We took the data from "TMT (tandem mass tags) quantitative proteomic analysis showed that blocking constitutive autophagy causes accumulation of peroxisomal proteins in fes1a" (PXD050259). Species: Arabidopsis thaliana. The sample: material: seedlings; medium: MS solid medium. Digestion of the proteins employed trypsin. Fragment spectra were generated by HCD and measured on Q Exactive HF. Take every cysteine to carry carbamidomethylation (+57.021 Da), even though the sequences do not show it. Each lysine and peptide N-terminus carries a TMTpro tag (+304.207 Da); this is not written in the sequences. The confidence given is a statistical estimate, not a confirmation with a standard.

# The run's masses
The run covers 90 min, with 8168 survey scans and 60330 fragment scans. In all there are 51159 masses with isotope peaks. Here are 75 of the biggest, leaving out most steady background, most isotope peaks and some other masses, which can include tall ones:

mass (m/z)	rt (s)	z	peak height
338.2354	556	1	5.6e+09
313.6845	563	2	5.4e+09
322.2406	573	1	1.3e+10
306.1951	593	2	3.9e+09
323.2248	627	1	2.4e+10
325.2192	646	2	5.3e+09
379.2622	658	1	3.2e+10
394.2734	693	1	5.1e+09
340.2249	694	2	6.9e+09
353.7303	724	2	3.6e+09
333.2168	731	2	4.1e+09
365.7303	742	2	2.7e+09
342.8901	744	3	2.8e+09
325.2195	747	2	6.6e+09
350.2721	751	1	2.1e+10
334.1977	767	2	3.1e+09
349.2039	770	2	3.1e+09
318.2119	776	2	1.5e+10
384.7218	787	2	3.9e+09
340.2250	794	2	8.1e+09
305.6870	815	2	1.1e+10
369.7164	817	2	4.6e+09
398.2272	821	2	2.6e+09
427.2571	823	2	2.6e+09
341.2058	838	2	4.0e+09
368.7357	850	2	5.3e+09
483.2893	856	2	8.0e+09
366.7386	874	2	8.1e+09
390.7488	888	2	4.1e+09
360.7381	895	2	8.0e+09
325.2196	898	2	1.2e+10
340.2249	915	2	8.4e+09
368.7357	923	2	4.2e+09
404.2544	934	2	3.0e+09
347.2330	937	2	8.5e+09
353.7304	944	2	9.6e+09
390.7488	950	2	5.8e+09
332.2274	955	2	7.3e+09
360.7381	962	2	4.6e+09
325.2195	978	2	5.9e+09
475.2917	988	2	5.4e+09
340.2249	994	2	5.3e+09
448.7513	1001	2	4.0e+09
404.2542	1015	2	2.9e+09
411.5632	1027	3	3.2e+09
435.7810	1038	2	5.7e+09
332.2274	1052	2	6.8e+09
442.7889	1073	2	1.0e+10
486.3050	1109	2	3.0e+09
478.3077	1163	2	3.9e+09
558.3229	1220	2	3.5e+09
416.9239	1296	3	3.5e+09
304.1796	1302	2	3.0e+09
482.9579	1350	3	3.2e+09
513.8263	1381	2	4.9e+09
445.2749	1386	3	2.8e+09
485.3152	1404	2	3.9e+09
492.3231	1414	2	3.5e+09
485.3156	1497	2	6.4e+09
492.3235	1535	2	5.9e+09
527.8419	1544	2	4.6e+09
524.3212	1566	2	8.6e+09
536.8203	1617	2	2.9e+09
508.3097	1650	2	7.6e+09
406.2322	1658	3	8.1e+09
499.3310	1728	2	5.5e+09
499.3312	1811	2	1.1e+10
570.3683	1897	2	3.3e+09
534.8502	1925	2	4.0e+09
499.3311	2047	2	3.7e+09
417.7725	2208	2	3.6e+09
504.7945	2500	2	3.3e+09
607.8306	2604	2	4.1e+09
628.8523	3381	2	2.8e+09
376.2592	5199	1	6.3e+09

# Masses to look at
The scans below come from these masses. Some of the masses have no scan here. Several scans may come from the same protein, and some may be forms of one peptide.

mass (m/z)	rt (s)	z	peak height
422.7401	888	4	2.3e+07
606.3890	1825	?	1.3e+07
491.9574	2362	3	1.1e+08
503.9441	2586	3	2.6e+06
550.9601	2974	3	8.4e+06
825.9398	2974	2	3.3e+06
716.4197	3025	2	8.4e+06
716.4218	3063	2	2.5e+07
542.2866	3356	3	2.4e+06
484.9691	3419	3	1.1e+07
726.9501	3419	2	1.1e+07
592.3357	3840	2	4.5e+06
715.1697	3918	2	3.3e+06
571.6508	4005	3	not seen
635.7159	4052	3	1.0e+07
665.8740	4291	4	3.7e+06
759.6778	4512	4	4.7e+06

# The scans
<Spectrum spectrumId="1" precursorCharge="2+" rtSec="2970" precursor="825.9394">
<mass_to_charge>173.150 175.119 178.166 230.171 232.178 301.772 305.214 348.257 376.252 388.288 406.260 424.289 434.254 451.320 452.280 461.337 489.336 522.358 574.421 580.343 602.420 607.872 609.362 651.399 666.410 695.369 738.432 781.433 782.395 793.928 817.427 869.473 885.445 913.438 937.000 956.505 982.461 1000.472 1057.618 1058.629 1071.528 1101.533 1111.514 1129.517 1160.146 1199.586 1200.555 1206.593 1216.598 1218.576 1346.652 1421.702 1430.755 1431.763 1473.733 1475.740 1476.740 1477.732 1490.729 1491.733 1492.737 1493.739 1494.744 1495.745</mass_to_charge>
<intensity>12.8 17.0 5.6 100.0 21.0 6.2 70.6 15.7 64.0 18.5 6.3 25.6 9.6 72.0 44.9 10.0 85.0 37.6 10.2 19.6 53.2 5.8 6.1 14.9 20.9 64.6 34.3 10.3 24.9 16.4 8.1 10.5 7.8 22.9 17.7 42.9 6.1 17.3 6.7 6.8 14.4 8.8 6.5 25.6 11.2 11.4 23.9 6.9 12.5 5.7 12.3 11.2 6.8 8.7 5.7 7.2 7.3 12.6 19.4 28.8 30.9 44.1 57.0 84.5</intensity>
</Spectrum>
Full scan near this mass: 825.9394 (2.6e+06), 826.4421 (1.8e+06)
Peak assignments: 305.214 = intact tag, 424.289 = a1+, 451.320 = y1+, 452.280 = b1+, 522.358 = y2+, 580.343 = b2+, 651.399 = y3+, 695.369 = b3+, 738.432 = y4+, 782.395 = b4+, 817.427 = precursor-NH3++, 869.473 = y5+, 885.445 = a5+, 913.438 = b5+, 956.505 = y6+, 982.461 = b6-H2O+, 1000.472 = b6+, 1071.528 = y7+, 1111.514 = b7-H2O+, 1129.517 = b7+, 1199.586 = y8+, 1200.555 = b8+
Sequence: FQDSMSEAK
ID confidence: 0.99

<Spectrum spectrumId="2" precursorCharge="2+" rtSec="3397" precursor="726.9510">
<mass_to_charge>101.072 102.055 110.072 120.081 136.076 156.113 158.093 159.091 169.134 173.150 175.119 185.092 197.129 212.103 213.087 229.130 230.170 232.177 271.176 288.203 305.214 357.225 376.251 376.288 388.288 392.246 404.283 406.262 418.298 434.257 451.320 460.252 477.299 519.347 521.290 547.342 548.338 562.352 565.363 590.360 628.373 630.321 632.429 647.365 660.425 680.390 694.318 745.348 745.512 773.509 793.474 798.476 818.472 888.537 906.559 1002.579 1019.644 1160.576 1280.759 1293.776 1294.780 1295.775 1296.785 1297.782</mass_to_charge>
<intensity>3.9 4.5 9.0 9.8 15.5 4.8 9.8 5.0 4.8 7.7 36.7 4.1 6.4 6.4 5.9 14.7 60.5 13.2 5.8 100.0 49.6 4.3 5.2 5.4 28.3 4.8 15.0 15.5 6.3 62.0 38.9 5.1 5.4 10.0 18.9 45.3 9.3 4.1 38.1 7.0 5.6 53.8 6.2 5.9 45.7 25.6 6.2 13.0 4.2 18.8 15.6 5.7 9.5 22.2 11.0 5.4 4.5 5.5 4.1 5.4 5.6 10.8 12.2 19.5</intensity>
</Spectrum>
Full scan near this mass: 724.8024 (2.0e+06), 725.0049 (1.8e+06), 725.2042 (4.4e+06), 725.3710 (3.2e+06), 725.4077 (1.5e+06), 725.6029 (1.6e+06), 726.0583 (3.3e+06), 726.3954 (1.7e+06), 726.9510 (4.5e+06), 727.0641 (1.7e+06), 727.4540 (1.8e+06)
Peak assignments: 102.055 = immonium E, 305.214 = intact tag, 406.262 = a1+, 434.257 = b1+, 451.320 = y1+, 519.347 = a2+, 547.342 = b2+, 548.338 = y2-NH3+, 565.363 = y2+, 632.429 = a3+, 660.425 = b3+, 680.390 = y3+, 745.512 = a4+, 773.509 = b4+, 793.474 = y4+, 888.537 = b5+, 906.559 = y5+, 1002.579 = b6+, 1019.644 = y6+
Sequence: EILIDNK
ID confidence: 0.99

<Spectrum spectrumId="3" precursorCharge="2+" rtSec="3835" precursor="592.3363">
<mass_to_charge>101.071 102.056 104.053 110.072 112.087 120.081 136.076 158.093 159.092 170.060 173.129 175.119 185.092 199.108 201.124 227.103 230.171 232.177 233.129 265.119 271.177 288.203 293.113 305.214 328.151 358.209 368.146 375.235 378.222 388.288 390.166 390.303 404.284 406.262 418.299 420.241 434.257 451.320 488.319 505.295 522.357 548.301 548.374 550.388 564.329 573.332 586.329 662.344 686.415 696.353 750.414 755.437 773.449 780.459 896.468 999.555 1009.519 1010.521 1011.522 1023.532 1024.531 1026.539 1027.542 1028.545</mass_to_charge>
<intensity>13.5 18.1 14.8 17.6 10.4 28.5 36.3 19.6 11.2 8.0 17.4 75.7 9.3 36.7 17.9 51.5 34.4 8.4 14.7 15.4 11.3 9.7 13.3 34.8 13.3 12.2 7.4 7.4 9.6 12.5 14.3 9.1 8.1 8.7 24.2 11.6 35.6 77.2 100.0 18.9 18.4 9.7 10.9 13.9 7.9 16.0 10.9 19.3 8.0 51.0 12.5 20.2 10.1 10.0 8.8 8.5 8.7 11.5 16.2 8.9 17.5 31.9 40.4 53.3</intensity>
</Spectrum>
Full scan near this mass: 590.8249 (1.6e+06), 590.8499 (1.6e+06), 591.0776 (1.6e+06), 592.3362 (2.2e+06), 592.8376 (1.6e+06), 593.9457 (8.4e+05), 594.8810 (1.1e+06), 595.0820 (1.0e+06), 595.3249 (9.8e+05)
Peak assignments: 102.056 = immonium E, 112.087 = immonium R-NH3, 120.081 = immonium F, 158.093 = y1-NH3+, 175.119 = y1+, 271.177 = y2-NH3+, 288.203 = y2+, 305.214 = intact tag, 358.209 = y3-NH3+, 375.235 = y3+, 406.262 = a1+, 434.257 = b1+, 488.319 = y4+, 696.353 = b3+, 750.414 = y6+, 896.468 = b5+
Sequence: EFDISLR
ID confidence: 0.98

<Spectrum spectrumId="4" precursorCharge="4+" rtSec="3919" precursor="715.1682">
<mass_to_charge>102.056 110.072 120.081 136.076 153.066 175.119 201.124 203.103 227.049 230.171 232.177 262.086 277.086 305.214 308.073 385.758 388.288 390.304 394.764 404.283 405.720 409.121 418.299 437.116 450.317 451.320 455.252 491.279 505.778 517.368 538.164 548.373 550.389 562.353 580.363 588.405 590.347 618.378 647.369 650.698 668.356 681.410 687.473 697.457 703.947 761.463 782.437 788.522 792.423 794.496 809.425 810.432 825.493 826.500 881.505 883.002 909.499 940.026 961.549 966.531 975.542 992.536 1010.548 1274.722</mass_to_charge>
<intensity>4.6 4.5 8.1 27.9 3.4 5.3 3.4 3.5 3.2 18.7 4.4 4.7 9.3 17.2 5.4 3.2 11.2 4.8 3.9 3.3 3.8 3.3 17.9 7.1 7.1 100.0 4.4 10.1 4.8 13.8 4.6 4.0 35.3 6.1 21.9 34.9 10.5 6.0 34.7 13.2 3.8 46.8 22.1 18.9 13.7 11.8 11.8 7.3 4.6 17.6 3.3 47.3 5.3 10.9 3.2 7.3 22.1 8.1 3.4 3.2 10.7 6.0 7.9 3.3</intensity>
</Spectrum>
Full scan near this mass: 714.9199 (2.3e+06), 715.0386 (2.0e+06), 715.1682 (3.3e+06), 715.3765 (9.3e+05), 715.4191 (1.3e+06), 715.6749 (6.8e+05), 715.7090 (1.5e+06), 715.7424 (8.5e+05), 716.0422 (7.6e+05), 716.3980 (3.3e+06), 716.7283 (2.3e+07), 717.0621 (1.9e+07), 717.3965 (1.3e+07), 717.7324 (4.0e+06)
Peak assignments: 102.056 = immonium E, 201.124 = VT internal, 305.214 = intact tag, 390.304 = a1+, 418.299 = b1+, 451.320 = y1+, 517.368 = b2+, 562.353 = y2-H2O+, 580.363 = y2+, 588.405 = b3+, 681.410 = y3+, 687.473 = b4+, 703.947 = b8++, 761.463 = b9++, 788.522 = b5+, 794.496 = y4+, 825.493 = b10++, 883.002 = b11++, 940.026 = b12++, 966.531 = b13-H2O++, 975.542 = b13++
Sequence: IVAVTGEKDQDNALITEK as its M+1 isotope
ID confidence: 0.99

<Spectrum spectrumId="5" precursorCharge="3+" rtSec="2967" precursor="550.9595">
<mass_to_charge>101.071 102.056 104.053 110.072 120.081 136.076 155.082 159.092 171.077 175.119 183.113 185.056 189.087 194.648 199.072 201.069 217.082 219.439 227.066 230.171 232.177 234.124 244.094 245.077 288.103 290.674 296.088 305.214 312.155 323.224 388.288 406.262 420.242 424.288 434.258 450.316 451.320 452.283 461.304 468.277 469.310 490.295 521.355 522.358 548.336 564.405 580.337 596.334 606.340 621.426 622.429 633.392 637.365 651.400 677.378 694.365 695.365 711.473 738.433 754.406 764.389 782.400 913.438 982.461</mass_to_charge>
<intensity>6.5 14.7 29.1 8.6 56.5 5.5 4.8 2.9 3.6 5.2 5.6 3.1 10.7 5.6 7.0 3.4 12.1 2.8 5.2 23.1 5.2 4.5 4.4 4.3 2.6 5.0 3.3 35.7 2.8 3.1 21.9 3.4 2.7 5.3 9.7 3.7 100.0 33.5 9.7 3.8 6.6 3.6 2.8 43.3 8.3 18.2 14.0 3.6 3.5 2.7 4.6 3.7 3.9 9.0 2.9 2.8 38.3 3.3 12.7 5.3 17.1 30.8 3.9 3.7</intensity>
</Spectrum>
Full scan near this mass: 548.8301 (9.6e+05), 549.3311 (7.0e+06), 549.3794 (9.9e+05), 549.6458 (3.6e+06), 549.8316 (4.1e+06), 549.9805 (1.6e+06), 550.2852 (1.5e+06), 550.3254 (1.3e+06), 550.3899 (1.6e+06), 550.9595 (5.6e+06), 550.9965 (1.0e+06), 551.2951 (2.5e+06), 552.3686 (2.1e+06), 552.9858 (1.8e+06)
The same neutral mass as scan 1, in a different charge state and at about the same time. The peaks in common include scan 1's b2+, b3+, b4+, b5+, y1+, y2+, y3+ and y4+.
Peak assignments: 101.071 = immonium Q, 102.056 = immonium E, 104.053 = immonium M, 120.081 = immonium F, 189.087 = SE-CO internal, 199.072 = SE-H2O internal, 217.082 = SE internal, 244.094 = QD internal, 305.214 = intact tag, 424.288 = a1+, 451.320 = y1+, 452.283 = b1+, 522.358 = y2+, 580.337 = b2+, 633.392 = y3-H2O+, 651.400 = y3+, 695.365 = b3+, 738.433 = y4+, 754.406 = a4+, 764.389 = b4-H2O+, 782.400 = b4+, 913.438 = b5+, 982.461 = b6-H2O+
Sequence: FQDSMSEAK
ID confidence: 0.99

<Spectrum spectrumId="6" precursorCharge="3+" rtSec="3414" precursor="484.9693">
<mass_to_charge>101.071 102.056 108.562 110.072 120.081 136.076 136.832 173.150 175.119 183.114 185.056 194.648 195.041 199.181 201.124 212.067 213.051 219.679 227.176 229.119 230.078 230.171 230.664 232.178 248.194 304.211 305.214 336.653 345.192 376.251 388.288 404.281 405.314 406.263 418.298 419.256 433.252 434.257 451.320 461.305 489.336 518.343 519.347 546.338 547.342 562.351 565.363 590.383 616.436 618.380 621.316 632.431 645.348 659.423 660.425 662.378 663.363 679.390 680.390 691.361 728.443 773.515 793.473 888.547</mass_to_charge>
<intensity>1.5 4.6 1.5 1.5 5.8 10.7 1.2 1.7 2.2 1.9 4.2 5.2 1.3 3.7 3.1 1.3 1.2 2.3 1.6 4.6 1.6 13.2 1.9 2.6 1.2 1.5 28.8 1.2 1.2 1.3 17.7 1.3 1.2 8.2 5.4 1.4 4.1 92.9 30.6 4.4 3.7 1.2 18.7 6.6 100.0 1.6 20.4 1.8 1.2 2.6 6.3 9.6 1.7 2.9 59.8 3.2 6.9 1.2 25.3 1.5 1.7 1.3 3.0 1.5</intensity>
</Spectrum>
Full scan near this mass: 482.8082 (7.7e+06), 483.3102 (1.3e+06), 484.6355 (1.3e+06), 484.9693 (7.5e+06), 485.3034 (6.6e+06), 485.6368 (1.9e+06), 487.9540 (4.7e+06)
Same neutral mass as scan 2, at another charge and at about the same time. Recurring here: that scan's b1+, b2+, b3+, b4+, y1+, y2+, y3+ and y4+.
Peak assignments: 102.056 = immonium E, 199.181 = IL-CO internal, 201.124 = ID-CO internal, 227.176 = IL internal, 229.119 = ID internal, 230.078 = DN internal, 305.214 = intact tag, 406.263 = a1+, 434.257 = b1+, 451.320 = y1+, 519.347 = a2+, 547.342 = b2+, 565.363 = y2+, 632.431 = a3+, 660.425 = b3+, 662.378 = y3-H2O+, 663.363 = y3-NH3+, 680.390 = y3+, 773.515 = b4+, 793.473 = y4+
Sequence: EILIDNK
ID confidence: 0.98

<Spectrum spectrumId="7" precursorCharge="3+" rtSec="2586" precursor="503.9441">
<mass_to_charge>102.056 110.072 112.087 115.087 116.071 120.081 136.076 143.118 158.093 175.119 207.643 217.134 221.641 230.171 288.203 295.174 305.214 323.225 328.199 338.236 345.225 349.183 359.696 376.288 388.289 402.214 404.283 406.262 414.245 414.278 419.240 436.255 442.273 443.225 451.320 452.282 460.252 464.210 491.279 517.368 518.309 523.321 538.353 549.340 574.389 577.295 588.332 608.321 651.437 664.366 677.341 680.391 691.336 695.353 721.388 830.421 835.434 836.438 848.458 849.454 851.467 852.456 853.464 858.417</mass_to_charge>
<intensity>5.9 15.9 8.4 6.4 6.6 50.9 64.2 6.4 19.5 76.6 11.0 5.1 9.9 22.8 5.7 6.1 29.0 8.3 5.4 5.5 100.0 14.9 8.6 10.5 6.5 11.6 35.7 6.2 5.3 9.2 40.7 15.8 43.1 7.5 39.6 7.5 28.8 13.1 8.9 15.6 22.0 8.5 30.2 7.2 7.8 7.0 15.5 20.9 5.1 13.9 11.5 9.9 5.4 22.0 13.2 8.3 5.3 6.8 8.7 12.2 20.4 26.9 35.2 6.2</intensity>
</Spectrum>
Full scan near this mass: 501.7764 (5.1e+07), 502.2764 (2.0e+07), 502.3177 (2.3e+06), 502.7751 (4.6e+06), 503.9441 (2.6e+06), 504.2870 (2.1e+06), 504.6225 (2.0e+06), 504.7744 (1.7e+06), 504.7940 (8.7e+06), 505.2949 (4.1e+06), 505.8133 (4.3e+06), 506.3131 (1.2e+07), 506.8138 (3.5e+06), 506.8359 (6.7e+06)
Peak assignments: 112.087 = immonium R-NH3, 158.093 = y1-NH3+, 175.119 = y1+, 305.214 = intact tag, 349.183 = y3+, 376.288 = a1+, 404.283 = b1+, 464.210 = y4+, 517.368 = b2+, 574.389 = b3+, 577.295 = y5+, 691.336 = y6+
Sequence: VLGSGTNLDSSR
ID confidence: 0.99

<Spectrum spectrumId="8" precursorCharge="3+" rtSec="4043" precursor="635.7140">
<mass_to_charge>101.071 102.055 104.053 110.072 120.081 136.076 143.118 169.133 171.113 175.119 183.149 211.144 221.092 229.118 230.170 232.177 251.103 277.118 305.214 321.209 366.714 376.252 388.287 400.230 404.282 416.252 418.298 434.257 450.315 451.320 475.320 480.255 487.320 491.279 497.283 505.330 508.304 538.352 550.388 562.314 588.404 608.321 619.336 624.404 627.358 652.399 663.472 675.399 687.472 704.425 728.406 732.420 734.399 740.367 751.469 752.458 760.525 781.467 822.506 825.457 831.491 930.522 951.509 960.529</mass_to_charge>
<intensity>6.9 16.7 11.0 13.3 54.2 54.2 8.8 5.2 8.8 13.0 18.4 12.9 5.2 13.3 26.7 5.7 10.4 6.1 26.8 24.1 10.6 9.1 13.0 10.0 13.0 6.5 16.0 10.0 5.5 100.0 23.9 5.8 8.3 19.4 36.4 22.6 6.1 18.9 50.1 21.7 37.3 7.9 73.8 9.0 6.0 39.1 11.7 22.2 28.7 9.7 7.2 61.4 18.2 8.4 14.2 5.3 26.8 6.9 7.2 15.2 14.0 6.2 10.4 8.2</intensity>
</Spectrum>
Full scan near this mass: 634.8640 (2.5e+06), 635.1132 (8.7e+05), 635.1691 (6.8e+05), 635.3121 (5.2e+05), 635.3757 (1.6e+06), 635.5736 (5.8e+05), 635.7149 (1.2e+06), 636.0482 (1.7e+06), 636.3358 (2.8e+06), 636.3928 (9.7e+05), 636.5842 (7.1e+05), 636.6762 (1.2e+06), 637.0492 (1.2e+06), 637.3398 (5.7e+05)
Peak assignments: 101.071 = immonium Q, 102.055 = immonium E, 305.214 = intact tag, 376.252 = b1+, 451.320 = y1+, 491.279 = b2+, 550.388 = y2+, 619.336 = b3+, 663.472 = y3+, 704.425 = a4+, 732.420 = b4+, 760.525 = y4+, 831.491 = b5+, 960.529 = b6+
Sequence: ADQIVEANPLVK
ID confidence: 0.99

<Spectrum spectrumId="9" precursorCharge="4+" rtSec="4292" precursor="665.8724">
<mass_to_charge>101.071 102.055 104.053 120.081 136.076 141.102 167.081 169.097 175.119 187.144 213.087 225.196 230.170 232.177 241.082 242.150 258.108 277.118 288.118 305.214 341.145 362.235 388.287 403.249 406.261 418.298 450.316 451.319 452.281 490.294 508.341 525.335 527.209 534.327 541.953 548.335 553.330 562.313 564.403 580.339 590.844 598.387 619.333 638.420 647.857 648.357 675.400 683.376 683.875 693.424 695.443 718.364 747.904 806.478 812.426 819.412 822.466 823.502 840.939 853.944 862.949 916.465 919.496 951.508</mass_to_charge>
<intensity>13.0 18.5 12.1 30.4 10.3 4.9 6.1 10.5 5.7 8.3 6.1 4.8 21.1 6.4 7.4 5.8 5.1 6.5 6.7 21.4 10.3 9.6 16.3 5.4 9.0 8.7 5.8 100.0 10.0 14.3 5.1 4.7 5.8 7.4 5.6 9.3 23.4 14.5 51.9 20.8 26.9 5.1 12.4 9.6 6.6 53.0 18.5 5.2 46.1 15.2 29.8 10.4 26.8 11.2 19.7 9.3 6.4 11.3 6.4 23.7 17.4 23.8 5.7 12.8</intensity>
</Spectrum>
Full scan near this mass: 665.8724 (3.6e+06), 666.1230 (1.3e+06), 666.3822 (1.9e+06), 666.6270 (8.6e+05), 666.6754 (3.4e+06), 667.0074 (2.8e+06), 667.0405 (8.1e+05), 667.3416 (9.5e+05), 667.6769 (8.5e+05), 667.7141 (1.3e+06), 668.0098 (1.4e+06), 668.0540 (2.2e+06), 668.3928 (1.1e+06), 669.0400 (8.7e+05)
Peak assignments: 101.071 = immonium Q, 102.055 = immonium E, 104.053 = immonium M, 242.150 = LQ internal, 258.108 = QE internal, 305.214 = intact tag, 362.235 = b1+, 451.319 = y1+, 490.294 = b2+, 548.335 = KD internal, 564.403 = y2+, 590.844 = b5++, 619.333 = b3+, 648.357 = b6++, 683.875 = b7++, 695.443 = y3+, 747.904 = b8++, 806.478 = y4-NH3+, 812.426 = b9++, 823.502 = y4+, 853.944 = b10-H2O++, 862.949 = b10++, 919.496 = b11++
Sequence: GQEEKDAQETLQMLK
ID confidence: 0.99

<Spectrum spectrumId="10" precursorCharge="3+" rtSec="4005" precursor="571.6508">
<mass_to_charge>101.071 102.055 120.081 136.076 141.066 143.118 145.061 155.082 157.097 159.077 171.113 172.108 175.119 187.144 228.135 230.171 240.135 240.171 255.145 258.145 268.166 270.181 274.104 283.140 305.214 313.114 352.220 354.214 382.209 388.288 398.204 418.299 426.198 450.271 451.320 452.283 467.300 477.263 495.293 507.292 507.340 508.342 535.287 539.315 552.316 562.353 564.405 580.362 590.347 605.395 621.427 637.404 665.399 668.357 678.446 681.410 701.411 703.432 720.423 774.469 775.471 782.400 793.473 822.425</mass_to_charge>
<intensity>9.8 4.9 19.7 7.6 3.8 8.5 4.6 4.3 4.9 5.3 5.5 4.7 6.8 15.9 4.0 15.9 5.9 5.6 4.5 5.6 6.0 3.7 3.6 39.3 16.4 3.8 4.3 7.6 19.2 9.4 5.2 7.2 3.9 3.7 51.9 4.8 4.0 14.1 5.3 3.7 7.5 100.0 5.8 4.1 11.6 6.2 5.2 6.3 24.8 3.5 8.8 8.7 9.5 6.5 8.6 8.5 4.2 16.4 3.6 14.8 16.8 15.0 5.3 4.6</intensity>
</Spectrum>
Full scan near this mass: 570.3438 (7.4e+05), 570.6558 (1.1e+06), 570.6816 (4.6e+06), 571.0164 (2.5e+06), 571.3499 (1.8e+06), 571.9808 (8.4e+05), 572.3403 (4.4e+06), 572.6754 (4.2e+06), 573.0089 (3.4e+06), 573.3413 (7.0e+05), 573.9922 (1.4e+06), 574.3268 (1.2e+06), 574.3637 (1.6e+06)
Peak assignments: 102.055 = immonium E, 305.214 = intact tag, 418.299 = b1+, 451.320 = y1+, 508.342 = y2+, 562.353 = a3+, 590.347 = b3+, 703.432 = b4+
Sequence: LGDISDGENGK
ID confidence: 0.55

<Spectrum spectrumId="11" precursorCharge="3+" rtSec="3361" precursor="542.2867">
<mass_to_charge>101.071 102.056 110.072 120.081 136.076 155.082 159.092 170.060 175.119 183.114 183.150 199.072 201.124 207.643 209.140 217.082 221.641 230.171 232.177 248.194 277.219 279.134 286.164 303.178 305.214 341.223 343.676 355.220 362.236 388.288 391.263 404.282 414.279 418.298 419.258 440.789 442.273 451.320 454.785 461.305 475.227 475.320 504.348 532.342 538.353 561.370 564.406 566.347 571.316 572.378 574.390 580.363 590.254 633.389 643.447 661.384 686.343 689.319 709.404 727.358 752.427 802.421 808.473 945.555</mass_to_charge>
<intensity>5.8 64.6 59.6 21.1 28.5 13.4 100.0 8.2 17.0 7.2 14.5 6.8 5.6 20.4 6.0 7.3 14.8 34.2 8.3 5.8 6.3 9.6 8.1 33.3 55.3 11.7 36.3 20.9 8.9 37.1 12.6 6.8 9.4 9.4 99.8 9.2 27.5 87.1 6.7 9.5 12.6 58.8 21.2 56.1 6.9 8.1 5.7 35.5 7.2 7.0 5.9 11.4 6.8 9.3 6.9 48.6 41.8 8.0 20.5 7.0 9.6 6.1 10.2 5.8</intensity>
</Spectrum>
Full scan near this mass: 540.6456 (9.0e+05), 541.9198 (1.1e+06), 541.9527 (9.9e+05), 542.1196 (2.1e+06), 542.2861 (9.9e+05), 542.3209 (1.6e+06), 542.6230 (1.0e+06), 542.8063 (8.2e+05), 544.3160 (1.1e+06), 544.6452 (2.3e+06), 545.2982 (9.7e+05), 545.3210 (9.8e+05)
Peak assignments: 102.056 = immonium E, 110.072 = immonium H, 159.092 = immonium W, 221.641 = b1++, 286.164 = b2++, 305.214 = intact tag, 343.676 = b3++, 414.279 = a1+, 442.273 = b1+, 451.320 = y1+, 566.347 = y2+, 571.316 = b2+, 686.343 = b3+, 752.427 = y3+
Sequence: HEDWWDK as its M+1 isotope
ID confidence: 0.95

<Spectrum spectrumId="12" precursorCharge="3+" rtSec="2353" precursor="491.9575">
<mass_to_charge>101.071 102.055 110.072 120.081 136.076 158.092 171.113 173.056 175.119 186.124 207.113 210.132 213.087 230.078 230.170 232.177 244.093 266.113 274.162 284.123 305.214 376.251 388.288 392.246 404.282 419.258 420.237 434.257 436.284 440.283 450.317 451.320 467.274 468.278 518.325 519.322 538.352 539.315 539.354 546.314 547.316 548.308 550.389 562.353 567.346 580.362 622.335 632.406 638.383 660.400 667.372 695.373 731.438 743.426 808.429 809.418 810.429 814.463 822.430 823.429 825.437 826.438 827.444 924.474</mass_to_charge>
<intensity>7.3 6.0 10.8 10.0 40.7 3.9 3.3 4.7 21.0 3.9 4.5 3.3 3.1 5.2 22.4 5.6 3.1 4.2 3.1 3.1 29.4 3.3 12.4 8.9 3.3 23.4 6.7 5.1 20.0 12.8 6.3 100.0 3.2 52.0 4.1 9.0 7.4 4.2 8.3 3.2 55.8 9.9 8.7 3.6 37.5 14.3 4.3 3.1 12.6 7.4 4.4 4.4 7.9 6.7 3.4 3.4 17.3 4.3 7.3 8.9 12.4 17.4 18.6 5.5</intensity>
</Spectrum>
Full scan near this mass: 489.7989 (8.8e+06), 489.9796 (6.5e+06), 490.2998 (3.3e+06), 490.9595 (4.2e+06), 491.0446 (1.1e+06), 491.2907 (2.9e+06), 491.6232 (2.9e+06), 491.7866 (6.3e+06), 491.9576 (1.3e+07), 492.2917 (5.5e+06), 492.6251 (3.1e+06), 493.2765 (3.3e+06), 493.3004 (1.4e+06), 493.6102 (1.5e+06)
Peak assignments: 101.071 = immonium Q, 102.055 = immonium E, 136.076 = immonium Y, 305.214 = intact tag, 419.258 = b1+, 451.320 = y1+, 519.322 = a2+, 547.316 = b2+, 562.353 = y2-H2O+, 580.362 = y2+, 632.406 = a3+, 660.400 = b3+, 731.438 = b4+, 743.426 = y3+, 814.463 = y4+
Sequence: NQIAYEK
ID confidence: 0.99

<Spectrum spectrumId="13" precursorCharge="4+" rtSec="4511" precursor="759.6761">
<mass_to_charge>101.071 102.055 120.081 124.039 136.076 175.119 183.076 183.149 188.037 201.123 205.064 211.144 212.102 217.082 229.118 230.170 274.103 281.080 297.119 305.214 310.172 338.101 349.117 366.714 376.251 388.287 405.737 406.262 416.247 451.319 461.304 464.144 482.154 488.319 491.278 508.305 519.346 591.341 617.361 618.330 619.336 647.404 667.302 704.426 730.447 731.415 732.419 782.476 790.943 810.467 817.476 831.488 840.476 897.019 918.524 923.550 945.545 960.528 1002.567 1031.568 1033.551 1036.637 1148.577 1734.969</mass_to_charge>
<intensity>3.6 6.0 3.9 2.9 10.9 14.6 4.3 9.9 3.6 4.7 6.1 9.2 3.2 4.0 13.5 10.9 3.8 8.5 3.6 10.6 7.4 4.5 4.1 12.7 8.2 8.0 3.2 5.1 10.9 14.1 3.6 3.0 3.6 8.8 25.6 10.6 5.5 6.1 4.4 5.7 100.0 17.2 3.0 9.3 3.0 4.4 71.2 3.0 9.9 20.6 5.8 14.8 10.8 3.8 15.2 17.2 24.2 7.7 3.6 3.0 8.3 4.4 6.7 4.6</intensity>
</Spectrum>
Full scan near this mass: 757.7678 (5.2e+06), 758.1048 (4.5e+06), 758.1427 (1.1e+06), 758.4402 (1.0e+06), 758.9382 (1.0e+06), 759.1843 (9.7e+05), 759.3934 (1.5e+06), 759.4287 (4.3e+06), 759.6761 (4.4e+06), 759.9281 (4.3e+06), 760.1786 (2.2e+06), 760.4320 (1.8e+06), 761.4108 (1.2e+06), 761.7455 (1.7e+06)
Peak assignments: 101.071 = immonium Q, 102.055 = immonium E, 175.119 = y1+, 183.149 = PL-CO internal, 201.123 = SL internal, 211.144 = PL internal, 212.102 = NP internal, 217.082 = DT internal, 229.118 = VE internal, 305.214 = intact tag, 376.251 = b1+, 488.319 = y4+, 491.278 = b2+, 591.341 = a3+, 617.361 = y5+, 619.336 = b3+, 647.404 = VKD internal, 704.426 = a4+, 730.447 = y6+, 732.419 = b4+, 790.943 = y11++, 817.476 = y7+, 831.488 = b5+, 840.476 = y12++, 897.019 = y13++, 918.524 = y8+, 945.545 = y14++, 960.528 = b6+, 1002.567 = y15++, 1031.568 = b7+, 1033.551 = y9+, 1148.577 = y10+
Sequence: ADQIVEANPLVKDDTSLETIVR as its M+1 isotope
ID confidence: 0.80
Other possibilities: ADQIVEAN[+0.9840]PLVKDDTSLETIVR (prob. 0.20)

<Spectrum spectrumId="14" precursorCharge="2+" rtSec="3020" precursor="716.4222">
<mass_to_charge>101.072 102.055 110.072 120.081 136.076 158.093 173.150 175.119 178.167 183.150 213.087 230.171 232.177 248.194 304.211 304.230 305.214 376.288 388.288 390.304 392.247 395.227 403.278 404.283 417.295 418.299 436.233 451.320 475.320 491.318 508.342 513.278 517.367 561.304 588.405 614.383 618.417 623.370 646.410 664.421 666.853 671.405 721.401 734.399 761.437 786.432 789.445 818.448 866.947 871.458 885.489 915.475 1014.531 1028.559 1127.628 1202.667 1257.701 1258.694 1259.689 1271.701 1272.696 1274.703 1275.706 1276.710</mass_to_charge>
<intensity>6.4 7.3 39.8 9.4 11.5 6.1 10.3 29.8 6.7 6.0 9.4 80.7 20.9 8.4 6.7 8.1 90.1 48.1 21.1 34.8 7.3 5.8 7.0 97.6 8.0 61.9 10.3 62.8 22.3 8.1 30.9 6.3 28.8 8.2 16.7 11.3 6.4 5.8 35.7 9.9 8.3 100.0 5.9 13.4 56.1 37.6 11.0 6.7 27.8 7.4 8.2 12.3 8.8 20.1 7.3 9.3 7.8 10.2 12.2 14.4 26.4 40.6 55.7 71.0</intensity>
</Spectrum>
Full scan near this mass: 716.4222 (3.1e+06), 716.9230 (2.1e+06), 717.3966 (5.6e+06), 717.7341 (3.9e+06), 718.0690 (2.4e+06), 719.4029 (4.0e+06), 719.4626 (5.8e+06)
Peak assignments: 102.055 = immonium E, 136.076 = immonium Y, 305.214 = intact tag, 390.304 = a1+, 418.299 = b1+, 451.320 = y1+, 491.318 = y2-NH3+, 508.342 = y2+, 517.367 = b2+, 623.370 = y3+, 734.399 = y4-H2O+, 915.475 = y5+
Sequence: LVYEDGK
ID confidence: 0.55
Other possibilities: LYVEDGK (prob. 0.20)

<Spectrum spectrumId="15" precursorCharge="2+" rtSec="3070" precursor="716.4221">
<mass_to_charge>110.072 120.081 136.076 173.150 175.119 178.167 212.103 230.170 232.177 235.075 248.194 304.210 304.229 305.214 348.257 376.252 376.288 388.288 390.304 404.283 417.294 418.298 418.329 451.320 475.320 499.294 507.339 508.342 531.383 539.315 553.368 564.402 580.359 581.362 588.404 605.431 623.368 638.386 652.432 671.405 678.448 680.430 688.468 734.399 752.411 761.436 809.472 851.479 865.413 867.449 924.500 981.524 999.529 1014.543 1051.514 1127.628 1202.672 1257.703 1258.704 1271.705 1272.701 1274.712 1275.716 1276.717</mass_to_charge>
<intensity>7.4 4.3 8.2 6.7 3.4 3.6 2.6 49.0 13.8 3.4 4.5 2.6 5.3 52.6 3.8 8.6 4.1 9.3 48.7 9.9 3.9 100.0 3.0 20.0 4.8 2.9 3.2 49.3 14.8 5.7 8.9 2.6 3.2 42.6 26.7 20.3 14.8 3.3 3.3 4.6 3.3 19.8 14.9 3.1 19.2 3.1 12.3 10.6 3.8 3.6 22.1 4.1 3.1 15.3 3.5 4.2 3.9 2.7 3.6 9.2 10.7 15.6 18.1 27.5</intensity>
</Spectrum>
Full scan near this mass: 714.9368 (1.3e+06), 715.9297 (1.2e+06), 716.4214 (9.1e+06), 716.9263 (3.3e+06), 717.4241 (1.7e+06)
Peak assignments: 136.076 = immonium Y, 305.214 = intact tag, 390.304 = a1+, 418.298 = b1+, 451.320 = y1+, 508.342 = y2+, 553.368 = a2+, 581.362 = b2+, 623.368 = y3+, 652.432 = a3+, 680.430 = b3+, 734.399 = y4-H2O+, 752.411 = y4+, 809.472 = b4+, 851.479 = y5+, 924.500 = b5+, 981.524 = b6+, 1014.543 = y6+
Sequence: LYVEDGK
ID confidence: 0.99

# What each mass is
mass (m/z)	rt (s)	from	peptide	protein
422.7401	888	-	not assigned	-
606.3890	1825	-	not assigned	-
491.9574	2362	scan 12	NQIAYEK	L-lactate dehydrogenase (Q8LBD5)
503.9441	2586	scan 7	VLGSGTNLDSSR	L-lactate dehydrogenase (Q8LBD5)
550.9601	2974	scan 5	FQDSMSEAK	NMT1
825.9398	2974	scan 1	FQDSMSEAK	NMT1
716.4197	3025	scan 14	LVYEDGK (uncertain)	-
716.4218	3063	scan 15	LYVEDGK	MUK11.15
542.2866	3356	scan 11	HEDWWDK as its M+1 isotope	MUK11.15
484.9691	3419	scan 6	EILIDNK	MUK11.15
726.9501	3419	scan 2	EILIDNK	MUK11.15
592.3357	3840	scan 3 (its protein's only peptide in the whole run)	EFDISLR	Uncharacterized protein (A0A178W2B7) (rests on one peptide)
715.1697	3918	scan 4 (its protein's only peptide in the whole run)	IVAVTGEKDQDNALITEK as its M+1 isotope	Ribosomal RNA-processing protein 43 (Q9ZUI4) (rests on one peptide)
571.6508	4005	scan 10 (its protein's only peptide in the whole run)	LGDISDGENGK (uncertain)	ENT domain-containing protein (A0A5S9X787), if the peptide is right (rests on one peptide)
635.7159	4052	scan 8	ADQIVEANPLVK	NMT1
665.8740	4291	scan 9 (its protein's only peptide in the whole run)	GQEEKDAQETLQMLK	ChlADR1 (rests on one peptide)
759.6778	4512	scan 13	ADQIVEANPLVKDDTSLETIVR as its M+1 isotope (uncertain)	NMT1

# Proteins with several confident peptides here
- Scans 1, 5, 8 and 13: 3 peptides of Glycylpeptide N-tetradecanoyltransferase 1 (NMT1, Q9LTR9). These scans cover residues 15-36 and 38-46 of its 434 residues.
- Scans 2, 6, 11 and 15: 3 peptides of Nuclear transport factor 2 (NTF2) family protein (MUK11.15, Q9FMC7). These scans cover residues 96-102, 120-126 and 130-136 of its 178 residues.
- Scans 7 and 12: 2 peptides of L-lactate dehydrogenase (Q8LBD5). These scans cover residues 178-189 and 238-244 of its 353 residues.